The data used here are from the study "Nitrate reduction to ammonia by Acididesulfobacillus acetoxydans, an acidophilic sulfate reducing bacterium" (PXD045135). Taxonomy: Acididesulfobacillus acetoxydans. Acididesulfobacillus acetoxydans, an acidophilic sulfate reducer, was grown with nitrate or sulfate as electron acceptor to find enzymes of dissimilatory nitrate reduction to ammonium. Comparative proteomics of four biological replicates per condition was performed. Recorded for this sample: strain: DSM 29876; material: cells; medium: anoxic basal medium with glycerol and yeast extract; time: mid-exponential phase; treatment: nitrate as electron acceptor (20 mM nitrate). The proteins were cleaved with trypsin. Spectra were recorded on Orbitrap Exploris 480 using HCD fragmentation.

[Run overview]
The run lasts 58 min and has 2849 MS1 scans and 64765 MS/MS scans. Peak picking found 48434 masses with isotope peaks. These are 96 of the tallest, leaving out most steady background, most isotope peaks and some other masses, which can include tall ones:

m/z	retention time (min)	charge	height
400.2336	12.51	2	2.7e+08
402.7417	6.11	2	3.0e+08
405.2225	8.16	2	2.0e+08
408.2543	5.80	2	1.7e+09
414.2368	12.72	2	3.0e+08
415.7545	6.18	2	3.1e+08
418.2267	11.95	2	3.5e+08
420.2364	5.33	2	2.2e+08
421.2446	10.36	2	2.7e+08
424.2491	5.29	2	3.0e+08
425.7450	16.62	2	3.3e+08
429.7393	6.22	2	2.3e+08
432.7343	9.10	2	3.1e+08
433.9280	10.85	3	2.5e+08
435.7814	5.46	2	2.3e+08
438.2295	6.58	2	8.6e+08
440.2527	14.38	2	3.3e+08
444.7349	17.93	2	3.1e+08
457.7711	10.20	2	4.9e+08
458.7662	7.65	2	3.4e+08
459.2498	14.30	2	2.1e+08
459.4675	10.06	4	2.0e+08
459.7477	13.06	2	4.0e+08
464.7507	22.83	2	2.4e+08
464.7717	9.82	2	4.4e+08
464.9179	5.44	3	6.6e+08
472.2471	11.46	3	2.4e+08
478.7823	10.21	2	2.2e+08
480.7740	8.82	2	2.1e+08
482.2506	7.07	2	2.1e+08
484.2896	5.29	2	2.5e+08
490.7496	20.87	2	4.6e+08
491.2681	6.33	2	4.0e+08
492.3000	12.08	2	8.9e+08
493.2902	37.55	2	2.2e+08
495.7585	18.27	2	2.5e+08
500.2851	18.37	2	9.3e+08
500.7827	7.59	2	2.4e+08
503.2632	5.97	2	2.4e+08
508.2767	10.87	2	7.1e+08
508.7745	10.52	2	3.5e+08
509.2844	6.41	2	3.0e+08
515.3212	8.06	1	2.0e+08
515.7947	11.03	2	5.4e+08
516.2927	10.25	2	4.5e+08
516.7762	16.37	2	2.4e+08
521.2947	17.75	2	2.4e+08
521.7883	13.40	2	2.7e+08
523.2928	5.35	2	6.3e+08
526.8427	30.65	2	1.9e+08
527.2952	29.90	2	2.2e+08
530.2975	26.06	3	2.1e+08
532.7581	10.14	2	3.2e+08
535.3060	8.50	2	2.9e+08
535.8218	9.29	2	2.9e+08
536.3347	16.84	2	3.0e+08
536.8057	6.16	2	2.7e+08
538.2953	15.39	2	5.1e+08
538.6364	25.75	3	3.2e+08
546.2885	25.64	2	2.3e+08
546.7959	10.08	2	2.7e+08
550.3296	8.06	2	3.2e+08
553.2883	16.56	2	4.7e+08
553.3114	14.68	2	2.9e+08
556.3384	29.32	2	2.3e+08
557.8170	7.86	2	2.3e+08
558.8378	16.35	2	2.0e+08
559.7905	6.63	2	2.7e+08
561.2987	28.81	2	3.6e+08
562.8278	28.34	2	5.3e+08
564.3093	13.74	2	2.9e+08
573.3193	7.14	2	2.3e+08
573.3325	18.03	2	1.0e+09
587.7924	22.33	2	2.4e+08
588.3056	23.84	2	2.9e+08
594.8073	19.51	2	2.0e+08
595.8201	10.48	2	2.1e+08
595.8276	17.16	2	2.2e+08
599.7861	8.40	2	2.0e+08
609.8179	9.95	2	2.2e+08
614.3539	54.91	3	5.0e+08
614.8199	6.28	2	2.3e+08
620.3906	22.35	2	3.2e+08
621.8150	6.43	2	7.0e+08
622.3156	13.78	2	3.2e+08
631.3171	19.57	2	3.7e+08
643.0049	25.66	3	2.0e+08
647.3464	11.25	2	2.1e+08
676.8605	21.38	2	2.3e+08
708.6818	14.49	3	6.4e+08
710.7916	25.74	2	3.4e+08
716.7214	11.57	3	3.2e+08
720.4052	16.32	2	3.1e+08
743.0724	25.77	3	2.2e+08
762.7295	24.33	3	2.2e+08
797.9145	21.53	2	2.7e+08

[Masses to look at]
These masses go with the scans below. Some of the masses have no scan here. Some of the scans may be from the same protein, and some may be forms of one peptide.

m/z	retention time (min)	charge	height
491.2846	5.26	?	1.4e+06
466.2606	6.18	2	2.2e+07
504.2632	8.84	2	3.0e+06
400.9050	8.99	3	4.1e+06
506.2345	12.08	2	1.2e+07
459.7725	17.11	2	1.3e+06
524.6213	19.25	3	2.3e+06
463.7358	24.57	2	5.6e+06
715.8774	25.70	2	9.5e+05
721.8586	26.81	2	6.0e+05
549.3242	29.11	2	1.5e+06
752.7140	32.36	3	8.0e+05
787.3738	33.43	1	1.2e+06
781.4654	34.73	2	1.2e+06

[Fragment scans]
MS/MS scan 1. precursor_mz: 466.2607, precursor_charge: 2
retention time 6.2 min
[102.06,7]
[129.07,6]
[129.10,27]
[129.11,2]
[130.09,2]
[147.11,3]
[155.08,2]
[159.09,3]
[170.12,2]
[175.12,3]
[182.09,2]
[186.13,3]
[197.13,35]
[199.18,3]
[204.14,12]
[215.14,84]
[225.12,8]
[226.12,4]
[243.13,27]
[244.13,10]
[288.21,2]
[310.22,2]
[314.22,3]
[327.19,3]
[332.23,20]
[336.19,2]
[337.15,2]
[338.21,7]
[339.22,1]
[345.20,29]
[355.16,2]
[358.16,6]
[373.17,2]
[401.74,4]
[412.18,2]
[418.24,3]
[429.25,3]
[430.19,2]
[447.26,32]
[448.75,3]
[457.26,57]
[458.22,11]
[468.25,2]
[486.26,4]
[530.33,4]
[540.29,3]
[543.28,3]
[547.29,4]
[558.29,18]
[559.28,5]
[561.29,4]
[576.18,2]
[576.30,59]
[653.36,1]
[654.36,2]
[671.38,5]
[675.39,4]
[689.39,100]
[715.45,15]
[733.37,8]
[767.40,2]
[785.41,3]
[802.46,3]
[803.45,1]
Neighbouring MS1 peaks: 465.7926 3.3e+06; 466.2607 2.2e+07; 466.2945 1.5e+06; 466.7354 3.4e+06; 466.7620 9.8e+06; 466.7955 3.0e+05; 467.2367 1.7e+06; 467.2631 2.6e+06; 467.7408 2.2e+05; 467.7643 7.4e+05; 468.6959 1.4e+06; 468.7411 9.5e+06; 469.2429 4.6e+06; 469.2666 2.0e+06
Assignment: EILEDKGK, probability 99%
Ions assigned:
147.11 y1
204.14 y2
332.23 y3
447.26 y4
576.30 y5
689.39 y6
345.20 y6^2+
802.46 y7
401.74 y7^2+
243.13 b2
785.41 b7
129.10 y1-18
130.09 y1-17
186.13 y2-18
314.22 y3-18
429.25 y4-18
558.29 y5-18
671.38 y6-18
336.19 y6-18^2+
225.12 b2-18
338.21 b3-18
767.40 b7-18
102.06 a1
215.14 a2
457.26 precursor-18^2+
244.13 int. DK
355.16 int. EDK-18
358.16 int. LED
373.17 int. EDK
486.26 int. LEDK

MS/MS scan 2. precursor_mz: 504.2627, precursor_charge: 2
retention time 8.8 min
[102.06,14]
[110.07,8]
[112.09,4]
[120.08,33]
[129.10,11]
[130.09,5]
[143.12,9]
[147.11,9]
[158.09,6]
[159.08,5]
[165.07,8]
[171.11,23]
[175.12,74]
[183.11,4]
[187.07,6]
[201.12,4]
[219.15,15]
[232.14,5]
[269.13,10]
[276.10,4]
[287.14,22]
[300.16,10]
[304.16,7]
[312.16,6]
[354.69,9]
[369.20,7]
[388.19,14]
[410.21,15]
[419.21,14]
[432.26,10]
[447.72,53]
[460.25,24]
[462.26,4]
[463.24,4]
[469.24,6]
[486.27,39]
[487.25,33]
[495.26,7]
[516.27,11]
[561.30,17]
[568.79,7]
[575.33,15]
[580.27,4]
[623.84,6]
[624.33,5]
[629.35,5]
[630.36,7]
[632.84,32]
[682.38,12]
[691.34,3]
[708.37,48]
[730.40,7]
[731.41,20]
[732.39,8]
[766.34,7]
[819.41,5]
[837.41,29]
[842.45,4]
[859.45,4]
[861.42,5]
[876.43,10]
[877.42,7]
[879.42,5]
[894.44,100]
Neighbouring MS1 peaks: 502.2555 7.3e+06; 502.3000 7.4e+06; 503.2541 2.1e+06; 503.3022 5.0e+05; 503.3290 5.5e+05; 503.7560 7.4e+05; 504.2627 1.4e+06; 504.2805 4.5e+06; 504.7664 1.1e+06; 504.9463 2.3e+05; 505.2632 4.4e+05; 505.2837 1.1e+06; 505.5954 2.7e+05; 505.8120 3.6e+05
Assignment: LGEFEREK, probability 99%
Ions assigned:
147.11 y1
432.26 y3
561.30 y4
708.37 y5
354.69 y5^2+
837.41 y6
419.21 y6^2+
894.44 y7
447.72 y7^2+
171.11 b2
300.16 b3
861.42 b7
129.10 y1-18
130.09 y1-17
819.41 y6-18
410.21 y6-18^2+
876.43 y7-18
877.42 y7-17
143.12 a2
495.26 precursor-18^2+
159.08 int. GE-28
187.07 int. GE
102.06 E immonium
112.09 R-17 immonium
120.08 F immonium

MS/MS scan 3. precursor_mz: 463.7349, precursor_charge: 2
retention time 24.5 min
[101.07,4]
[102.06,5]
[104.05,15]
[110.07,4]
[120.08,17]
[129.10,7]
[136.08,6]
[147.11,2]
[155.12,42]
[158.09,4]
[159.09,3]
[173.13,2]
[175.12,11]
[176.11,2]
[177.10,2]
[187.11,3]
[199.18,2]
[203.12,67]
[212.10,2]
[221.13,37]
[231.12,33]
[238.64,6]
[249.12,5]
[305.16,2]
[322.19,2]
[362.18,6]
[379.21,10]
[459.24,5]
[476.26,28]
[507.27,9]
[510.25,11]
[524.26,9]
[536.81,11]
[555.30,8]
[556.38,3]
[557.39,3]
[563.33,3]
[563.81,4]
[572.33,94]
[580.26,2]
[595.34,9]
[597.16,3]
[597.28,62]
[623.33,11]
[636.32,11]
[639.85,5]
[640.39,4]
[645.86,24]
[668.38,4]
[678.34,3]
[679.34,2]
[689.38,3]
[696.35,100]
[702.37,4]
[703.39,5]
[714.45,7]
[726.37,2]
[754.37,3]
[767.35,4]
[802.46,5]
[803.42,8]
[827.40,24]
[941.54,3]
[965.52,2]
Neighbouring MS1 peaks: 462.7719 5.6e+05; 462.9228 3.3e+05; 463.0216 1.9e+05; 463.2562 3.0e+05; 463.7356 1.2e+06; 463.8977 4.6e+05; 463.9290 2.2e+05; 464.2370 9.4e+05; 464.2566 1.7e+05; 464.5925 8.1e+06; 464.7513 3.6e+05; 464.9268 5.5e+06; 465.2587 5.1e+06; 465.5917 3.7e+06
Assignment: VMVSMFGR, probability 98%
Ions assigned:
175.12 y1
379.21 y3
510.25 y4
597.28 y5
696.35 y6
827.40 y7
231.12 b2
158.09 y1-17
362.18 y3-17
580.26 y5-17
678.34 y6-18
203.12 a2
187.11 int. VS
104.05 M immonium
120.08 F immonium
Likely also present: RFYGVMEGQFR (3+, m/z 463.90): y2 322.19, y4 507.27, b4 524.26, b5 623.33, y5 636.32, b6 754.37, y6 767.35

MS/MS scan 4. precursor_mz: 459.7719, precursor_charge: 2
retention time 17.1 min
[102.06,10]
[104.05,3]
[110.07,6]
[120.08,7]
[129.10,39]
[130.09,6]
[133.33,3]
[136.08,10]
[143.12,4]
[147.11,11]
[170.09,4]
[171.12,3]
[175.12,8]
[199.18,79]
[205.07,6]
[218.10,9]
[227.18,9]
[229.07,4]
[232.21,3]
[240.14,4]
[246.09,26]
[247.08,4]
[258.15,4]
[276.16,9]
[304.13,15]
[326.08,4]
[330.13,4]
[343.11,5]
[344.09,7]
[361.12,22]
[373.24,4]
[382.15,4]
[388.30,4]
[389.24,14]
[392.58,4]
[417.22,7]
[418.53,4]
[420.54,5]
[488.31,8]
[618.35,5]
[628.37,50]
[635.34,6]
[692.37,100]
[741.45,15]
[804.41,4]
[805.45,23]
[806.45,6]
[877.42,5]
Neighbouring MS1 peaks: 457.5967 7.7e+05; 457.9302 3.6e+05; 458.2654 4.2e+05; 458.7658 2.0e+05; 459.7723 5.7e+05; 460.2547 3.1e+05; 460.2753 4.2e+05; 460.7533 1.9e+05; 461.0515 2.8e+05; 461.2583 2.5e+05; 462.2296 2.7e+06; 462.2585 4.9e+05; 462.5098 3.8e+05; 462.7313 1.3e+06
Assignment: LIGM(+15.99)VLEK, probability 99%
Ions assigned:
147.11 y1
276.16 y2
389.24 y3
488.31 y4
635.34 y5
692.37 y6
805.45 y7
227.18 b2
129.10 y1-18
130.09 y1-17
258.15 y2-18
628.37 y6-64
199.18 a2
143.12 int. IG-28
171.12 int. IG
205.07 int. GM(+15.99)
304.13 int. GM(+15.99)V
417.22 int. IGM(+15.99)V
102.06 E immonium
104.05 M immonium

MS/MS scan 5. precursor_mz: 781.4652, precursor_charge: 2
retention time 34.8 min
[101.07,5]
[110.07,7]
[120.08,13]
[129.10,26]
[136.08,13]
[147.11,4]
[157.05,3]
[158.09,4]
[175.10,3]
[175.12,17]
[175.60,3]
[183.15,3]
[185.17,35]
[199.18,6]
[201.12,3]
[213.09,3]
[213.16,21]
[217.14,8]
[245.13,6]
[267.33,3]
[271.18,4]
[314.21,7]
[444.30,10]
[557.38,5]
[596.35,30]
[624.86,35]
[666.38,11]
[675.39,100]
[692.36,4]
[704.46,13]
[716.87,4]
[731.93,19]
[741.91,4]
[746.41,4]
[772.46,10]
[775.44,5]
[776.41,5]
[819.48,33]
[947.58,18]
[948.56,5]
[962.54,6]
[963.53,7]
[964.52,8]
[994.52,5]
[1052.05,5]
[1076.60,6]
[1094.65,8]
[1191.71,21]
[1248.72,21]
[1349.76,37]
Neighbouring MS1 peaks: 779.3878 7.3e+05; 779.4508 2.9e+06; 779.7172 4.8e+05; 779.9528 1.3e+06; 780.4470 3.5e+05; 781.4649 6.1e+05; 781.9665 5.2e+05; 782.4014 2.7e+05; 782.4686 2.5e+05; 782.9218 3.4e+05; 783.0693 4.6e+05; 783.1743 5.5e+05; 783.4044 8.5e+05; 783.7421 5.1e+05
Assignment: VITGPFKDFIGVIR, probability 99%
Ions assigned:
175.12 y1
444.30 y4
557.38 y5
704.46 y6
819.48 y7
947.58 y8
1094.65 y9
1191.71 y10
596.35 y10^2+
1248.72 y11
624.86 y11^2+
1349.76 y12
675.39 y12^2+
731.93 y13^2+
213.16 b2
314.21 b3
158.09 y1-17
271.18 y2-17
666.38 y12-18^2+
185.17 a2
772.46 precursor-18^2+
120.08 F immonium

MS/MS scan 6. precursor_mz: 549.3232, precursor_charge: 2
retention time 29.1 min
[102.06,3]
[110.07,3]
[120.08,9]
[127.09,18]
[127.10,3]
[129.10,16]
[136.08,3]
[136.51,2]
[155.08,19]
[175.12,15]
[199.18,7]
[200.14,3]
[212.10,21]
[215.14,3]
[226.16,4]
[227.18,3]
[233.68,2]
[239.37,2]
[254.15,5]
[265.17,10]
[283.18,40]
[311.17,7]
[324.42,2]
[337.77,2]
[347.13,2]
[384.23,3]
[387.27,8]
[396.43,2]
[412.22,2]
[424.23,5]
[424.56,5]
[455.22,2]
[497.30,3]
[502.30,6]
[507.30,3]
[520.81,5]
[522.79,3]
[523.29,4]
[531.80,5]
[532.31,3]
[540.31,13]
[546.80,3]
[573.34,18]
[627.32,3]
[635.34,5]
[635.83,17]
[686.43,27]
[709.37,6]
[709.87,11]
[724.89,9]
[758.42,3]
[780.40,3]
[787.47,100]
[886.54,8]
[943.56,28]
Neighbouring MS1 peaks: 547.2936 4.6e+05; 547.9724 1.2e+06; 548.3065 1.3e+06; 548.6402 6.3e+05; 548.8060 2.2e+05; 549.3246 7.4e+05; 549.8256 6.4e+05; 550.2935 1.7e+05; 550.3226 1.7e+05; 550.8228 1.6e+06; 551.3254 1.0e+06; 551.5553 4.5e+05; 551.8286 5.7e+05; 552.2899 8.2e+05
Assignment: GPGVTIADVLR, probability 99%
Ions assigned:
175.12 y1
387.27 y3
502.30 y4
573.34 y5
686.43 y6
787.47 y7
886.54 y8
943.56 y9
520.81 y10^2+
155.08 b2
212.10 b3
311.17 b4
412.22 b5
507.30 b6-18
127.09 a2
283.18 a4
384.23 a5
540.31 precursor-18^2+
215.14 int. TI
254.15 int. PGV

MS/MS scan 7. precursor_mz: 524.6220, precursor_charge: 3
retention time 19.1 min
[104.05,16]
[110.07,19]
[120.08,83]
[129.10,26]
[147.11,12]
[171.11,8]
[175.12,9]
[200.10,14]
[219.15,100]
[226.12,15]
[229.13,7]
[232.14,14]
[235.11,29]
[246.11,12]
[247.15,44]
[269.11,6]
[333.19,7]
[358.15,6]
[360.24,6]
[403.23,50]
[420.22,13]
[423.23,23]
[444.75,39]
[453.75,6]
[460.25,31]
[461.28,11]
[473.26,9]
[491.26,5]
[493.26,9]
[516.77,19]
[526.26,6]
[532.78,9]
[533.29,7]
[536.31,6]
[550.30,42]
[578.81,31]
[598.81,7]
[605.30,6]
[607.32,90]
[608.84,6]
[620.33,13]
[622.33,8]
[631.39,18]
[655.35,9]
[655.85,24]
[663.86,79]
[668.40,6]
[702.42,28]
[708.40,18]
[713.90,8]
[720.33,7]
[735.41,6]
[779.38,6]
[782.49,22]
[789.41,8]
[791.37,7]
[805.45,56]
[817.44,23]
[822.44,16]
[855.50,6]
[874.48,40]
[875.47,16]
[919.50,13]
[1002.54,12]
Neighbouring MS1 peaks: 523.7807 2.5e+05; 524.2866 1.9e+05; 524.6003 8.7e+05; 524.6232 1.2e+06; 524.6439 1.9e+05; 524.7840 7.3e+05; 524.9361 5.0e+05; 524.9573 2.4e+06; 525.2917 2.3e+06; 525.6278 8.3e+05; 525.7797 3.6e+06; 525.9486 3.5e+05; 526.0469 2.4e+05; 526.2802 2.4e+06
Assignment: IKLPDTIADNASSAR, probability 90%
Ions assigned:
175.12 y1
333.19 y3
420.22 y4
491.26 y5
605.30 y6
720.33 y7
791.37 y8
668.40 b6
620.33 b12^2+
663.86 b13^2+
229.13 y2-17
655.35 b13-17^2+

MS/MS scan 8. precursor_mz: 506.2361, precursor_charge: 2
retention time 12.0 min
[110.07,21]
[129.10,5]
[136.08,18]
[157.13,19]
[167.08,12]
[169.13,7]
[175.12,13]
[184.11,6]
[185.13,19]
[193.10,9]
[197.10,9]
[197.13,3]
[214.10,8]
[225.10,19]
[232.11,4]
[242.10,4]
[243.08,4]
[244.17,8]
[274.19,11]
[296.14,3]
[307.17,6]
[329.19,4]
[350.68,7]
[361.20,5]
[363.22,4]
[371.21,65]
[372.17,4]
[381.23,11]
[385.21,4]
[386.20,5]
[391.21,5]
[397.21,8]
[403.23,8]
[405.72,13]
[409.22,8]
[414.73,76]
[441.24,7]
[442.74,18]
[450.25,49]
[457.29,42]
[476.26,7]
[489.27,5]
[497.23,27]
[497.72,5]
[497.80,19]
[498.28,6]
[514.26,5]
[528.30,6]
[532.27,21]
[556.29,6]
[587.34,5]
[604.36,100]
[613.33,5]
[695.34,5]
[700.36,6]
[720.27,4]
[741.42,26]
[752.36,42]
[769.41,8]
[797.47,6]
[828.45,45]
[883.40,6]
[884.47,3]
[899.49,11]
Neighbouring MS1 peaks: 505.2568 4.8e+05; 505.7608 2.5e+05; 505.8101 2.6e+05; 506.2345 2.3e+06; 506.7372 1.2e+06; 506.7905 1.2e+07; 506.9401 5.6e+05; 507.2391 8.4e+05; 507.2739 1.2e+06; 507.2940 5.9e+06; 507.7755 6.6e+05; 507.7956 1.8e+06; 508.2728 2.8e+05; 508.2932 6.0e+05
Assignment: QMGYEEVR, probability 99%
Ions assigned:
175.12 y1
274.19 y2
403.23 y3
532.27 y4
695.34 y5
752.36 y6
883.40 y7
514.26 y4-18
242.10 b2-18
243.08 b2-17
720.27 b6-18
232.11 a2
497.23 precursor-18^2+
497.72 precursor-17^2+
136.08 Y immonium

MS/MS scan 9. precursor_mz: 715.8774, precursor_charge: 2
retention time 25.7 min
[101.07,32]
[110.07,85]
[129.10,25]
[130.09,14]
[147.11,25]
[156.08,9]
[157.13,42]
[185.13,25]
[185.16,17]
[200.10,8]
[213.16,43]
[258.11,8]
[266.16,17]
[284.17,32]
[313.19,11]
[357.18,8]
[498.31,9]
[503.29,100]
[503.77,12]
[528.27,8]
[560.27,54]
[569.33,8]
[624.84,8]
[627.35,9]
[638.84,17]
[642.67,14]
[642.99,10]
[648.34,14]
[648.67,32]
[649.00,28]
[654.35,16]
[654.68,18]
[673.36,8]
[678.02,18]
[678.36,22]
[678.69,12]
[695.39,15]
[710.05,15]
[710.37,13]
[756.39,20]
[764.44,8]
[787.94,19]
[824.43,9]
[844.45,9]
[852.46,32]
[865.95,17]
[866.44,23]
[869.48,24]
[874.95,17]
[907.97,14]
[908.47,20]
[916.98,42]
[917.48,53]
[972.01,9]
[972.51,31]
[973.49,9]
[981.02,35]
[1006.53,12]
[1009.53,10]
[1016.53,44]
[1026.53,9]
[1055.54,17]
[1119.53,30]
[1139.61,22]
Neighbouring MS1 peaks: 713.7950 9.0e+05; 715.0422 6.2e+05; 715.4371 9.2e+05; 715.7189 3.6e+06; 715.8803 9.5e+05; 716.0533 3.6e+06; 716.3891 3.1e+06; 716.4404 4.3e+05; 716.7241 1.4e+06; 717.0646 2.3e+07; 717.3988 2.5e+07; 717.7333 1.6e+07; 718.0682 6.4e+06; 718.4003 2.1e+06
Assignment: VLVPM(+15.99)EDEIEIK, probability 90%
Ions assigned:
147.11 y1
1119.53 y9
560.27 y9^2+
213.16 b2
129.10 y1-18
130.09 y1-17
185.16 a2
Likely also present: LAQEEGERLLHLEETLHK (3+, m/z 715.72): b2 185.13, y2 284.17, b3 313.19, y4 498.31, y5 627.35, y6 756.39, y7 869.48, y8 1006.53, b10 1139.61

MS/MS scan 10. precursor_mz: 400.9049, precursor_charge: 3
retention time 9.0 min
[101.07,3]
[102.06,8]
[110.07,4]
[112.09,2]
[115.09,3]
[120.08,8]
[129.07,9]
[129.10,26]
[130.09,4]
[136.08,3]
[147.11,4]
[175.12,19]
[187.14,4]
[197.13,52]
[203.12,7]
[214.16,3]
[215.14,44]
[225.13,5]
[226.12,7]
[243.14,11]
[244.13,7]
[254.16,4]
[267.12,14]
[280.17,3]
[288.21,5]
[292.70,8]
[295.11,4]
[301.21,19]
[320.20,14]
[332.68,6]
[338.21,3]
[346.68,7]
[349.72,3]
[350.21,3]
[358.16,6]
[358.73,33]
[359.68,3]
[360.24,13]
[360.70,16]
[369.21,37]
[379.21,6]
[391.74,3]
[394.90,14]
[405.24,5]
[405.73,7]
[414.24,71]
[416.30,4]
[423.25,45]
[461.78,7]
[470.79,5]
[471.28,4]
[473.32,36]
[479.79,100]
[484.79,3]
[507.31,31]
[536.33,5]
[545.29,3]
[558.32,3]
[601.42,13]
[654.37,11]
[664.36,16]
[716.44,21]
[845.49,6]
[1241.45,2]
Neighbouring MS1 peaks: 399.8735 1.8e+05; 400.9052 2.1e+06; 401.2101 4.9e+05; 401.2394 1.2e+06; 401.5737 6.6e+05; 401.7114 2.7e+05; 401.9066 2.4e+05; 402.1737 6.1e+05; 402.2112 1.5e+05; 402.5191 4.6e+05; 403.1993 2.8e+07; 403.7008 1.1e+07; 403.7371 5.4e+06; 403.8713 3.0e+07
Compared with scan 1, this peptide measures about 269.19 Da heavier. Recurring here: scan 1's b2. Shifted by that mass: scan 1's y1 to 416.30 (y3 here), y2 to 473.32 (y4 here), y3 to 601.42 (y5 here), y4 to 716.44 (y6 here), y5 to 845.49 (y7 here).
Assignment: EILEDKGKLR, probability 99%
Ions assigned:
175.12 y1
288.21 y2
416.30 y3
473.32 y4
601.42 y5
301.21 y5^2+
716.44 y6
358.73 y6^2+
845.49 y7
423.25 y7^2+
479.79 y8^2+
320.20 y8^3+
536.33 y9^2+
243.14 b2
292.70 y5-17^2+
349.72 y6-18^2+
350.21 y6-17^2+
414.24 y7-18^2+
470.79 y8-18^2+
471.28 y8-17^2+
225.13 b2-18
338.21 b3-18
102.06 a1
215.14 a2
394.90 precursor-18^3+
244.13 int. DK
358.16 int. LED
112.09 R-17 immonium

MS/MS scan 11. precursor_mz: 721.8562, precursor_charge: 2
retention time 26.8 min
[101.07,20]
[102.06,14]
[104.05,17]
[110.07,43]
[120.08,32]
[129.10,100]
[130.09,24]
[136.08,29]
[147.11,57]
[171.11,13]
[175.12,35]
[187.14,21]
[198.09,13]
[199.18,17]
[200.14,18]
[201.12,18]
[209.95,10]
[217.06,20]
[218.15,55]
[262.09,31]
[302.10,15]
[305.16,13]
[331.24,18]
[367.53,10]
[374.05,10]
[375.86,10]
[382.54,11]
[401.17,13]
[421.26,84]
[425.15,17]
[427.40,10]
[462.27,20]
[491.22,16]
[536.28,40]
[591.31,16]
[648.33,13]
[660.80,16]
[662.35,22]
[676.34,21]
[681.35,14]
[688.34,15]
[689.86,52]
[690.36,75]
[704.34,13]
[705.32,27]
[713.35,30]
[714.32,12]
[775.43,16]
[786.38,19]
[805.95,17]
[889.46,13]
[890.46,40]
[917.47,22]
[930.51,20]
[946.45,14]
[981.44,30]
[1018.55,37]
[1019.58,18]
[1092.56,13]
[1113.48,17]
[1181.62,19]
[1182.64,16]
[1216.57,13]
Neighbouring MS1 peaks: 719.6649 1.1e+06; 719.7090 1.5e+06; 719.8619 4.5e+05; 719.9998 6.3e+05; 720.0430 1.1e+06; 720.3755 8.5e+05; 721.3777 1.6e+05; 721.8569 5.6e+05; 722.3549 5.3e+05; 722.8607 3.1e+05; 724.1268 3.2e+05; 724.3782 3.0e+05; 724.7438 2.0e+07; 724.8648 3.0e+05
Assignment: M(+15.99)NYKDIAEMLAK, probability 99%
Ions assigned:
147.11 y1
218.15 y2
331.24 y3
462.27 y4
591.31 y5
662.35 y6
775.43 y7
890.46 y8
1018.55 y9
1181.62 y10
648.33 y11^2+
262.09 b2
425.15 b3
981.44 b8
491.22 b8^2+
129.10 y1-18
130.09 y1-17
200.14 y2-18
201.12 y2-17
198.09 b2-64
689.86 precursor-64^2+
713.35 precursor-17^2+
102.06 E immonium
104.05 M immonium
136.08 Y immonium
690.36 precursor-64^2+ isotope

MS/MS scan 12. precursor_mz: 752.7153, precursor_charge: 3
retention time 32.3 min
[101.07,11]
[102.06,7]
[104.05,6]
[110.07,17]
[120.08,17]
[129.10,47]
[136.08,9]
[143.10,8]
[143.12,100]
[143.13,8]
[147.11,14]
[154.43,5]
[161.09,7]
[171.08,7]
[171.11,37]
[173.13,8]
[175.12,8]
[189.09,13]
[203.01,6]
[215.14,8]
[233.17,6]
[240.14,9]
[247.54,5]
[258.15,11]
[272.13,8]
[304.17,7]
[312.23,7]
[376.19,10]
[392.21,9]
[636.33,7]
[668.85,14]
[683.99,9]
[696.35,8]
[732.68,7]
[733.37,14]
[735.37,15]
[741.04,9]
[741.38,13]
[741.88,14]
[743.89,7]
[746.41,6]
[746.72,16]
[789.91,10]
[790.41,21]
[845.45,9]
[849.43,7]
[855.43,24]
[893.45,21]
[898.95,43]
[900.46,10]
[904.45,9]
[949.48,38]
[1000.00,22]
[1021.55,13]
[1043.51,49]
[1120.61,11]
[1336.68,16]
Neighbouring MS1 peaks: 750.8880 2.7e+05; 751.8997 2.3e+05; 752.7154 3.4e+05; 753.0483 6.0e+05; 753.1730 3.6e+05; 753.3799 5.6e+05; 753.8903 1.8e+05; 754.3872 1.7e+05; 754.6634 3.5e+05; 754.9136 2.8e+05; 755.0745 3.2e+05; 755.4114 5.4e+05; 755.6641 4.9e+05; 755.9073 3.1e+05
Assignment: GLSTTSMLESEVKQEMLSSAK, probability 99%
Ions assigned:
147.11 y1
392.21 y4
636.33 y6
893.45 y8
1021.55 y9
1120.61 y10
1336.68 y12
668.85 y12^2+
733.37 y13^2+
789.91 y14^2+
855.43 y15^2+
898.95 y16^2+
949.48 y17^2+
1000.00 y18^2+
1043.51 y19^2+
171.11 b2
258.15 b3
129.10 y1-18
240.14 b3-18
143.12 a2
746.72 precursor-18^3+
161.09 int. ST-28
171.08 int. ST-18
189.09 int. ST
101.07 Q immonium
102.06 E immonium
104.05 M immonium

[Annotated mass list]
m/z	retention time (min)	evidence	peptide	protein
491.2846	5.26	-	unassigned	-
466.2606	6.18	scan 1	EILEDKGK	nusG
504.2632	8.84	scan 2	LGEFEREK	Lactose phosphotransferase system repressor (A0A8S0WGI8)
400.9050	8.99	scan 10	EILEDKGKLR	nusG
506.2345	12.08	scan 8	QMGYEEVR	nusG
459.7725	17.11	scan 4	LIGM(+15.99)VLEK	2-hydroxyhexa-2,4-dienoate hydratase (A0A8S0X4M9)
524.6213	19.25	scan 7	IKLPDTIADNASSAR	2-hydroxyhexa-2,4-dienoate hydratase (A0A8S0X4M9)
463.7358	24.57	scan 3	VMVSMFGR	nusG
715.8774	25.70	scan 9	VLVPM(+15.99)EDEIEIK	nusG
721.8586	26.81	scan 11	M(+15.99)NYKDIAEMLAK	2-hydroxyhexa-2,4-dienoate hydratase (A0A8S0X4M9)
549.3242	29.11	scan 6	GPGVTIADVLR	2-hydroxyhexa-2,4-dienoate hydratase (A0A8S0X4M9)
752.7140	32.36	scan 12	GLSTTSMLESEVKQEMLSSAK	Lactose phosphotransferase system repressor (A0A8S0WGI8)
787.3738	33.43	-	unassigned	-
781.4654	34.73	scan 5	VITGPFKDFIGVIR	nusG

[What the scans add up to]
- Scans 1, 3, 5, 8, 9 and 10: 6 peptides of Transcription termination/antitermination protein NusG (nusG, A0A8S0W1Y4). These scans cover residues 38-49, 109-116 and 129-160 of its 175 residues.
- Scans 2 and 12: 2 peptides of Lactose phosphotransferase system repressor (DEACI_2593, A0A8S0WGI8). These scans cover residues 71-78 and 178-198 of its 259 residues.
- Scans 4, 6, 7 and 11: 4 peptides of 2-hydroxyhexa-2,4-dienoate hydratase (DEACI_1573, A0A8S0X4M9). These scans cover residues 1-12, 115-125, 146-160 and 177-184 of its 257 residues.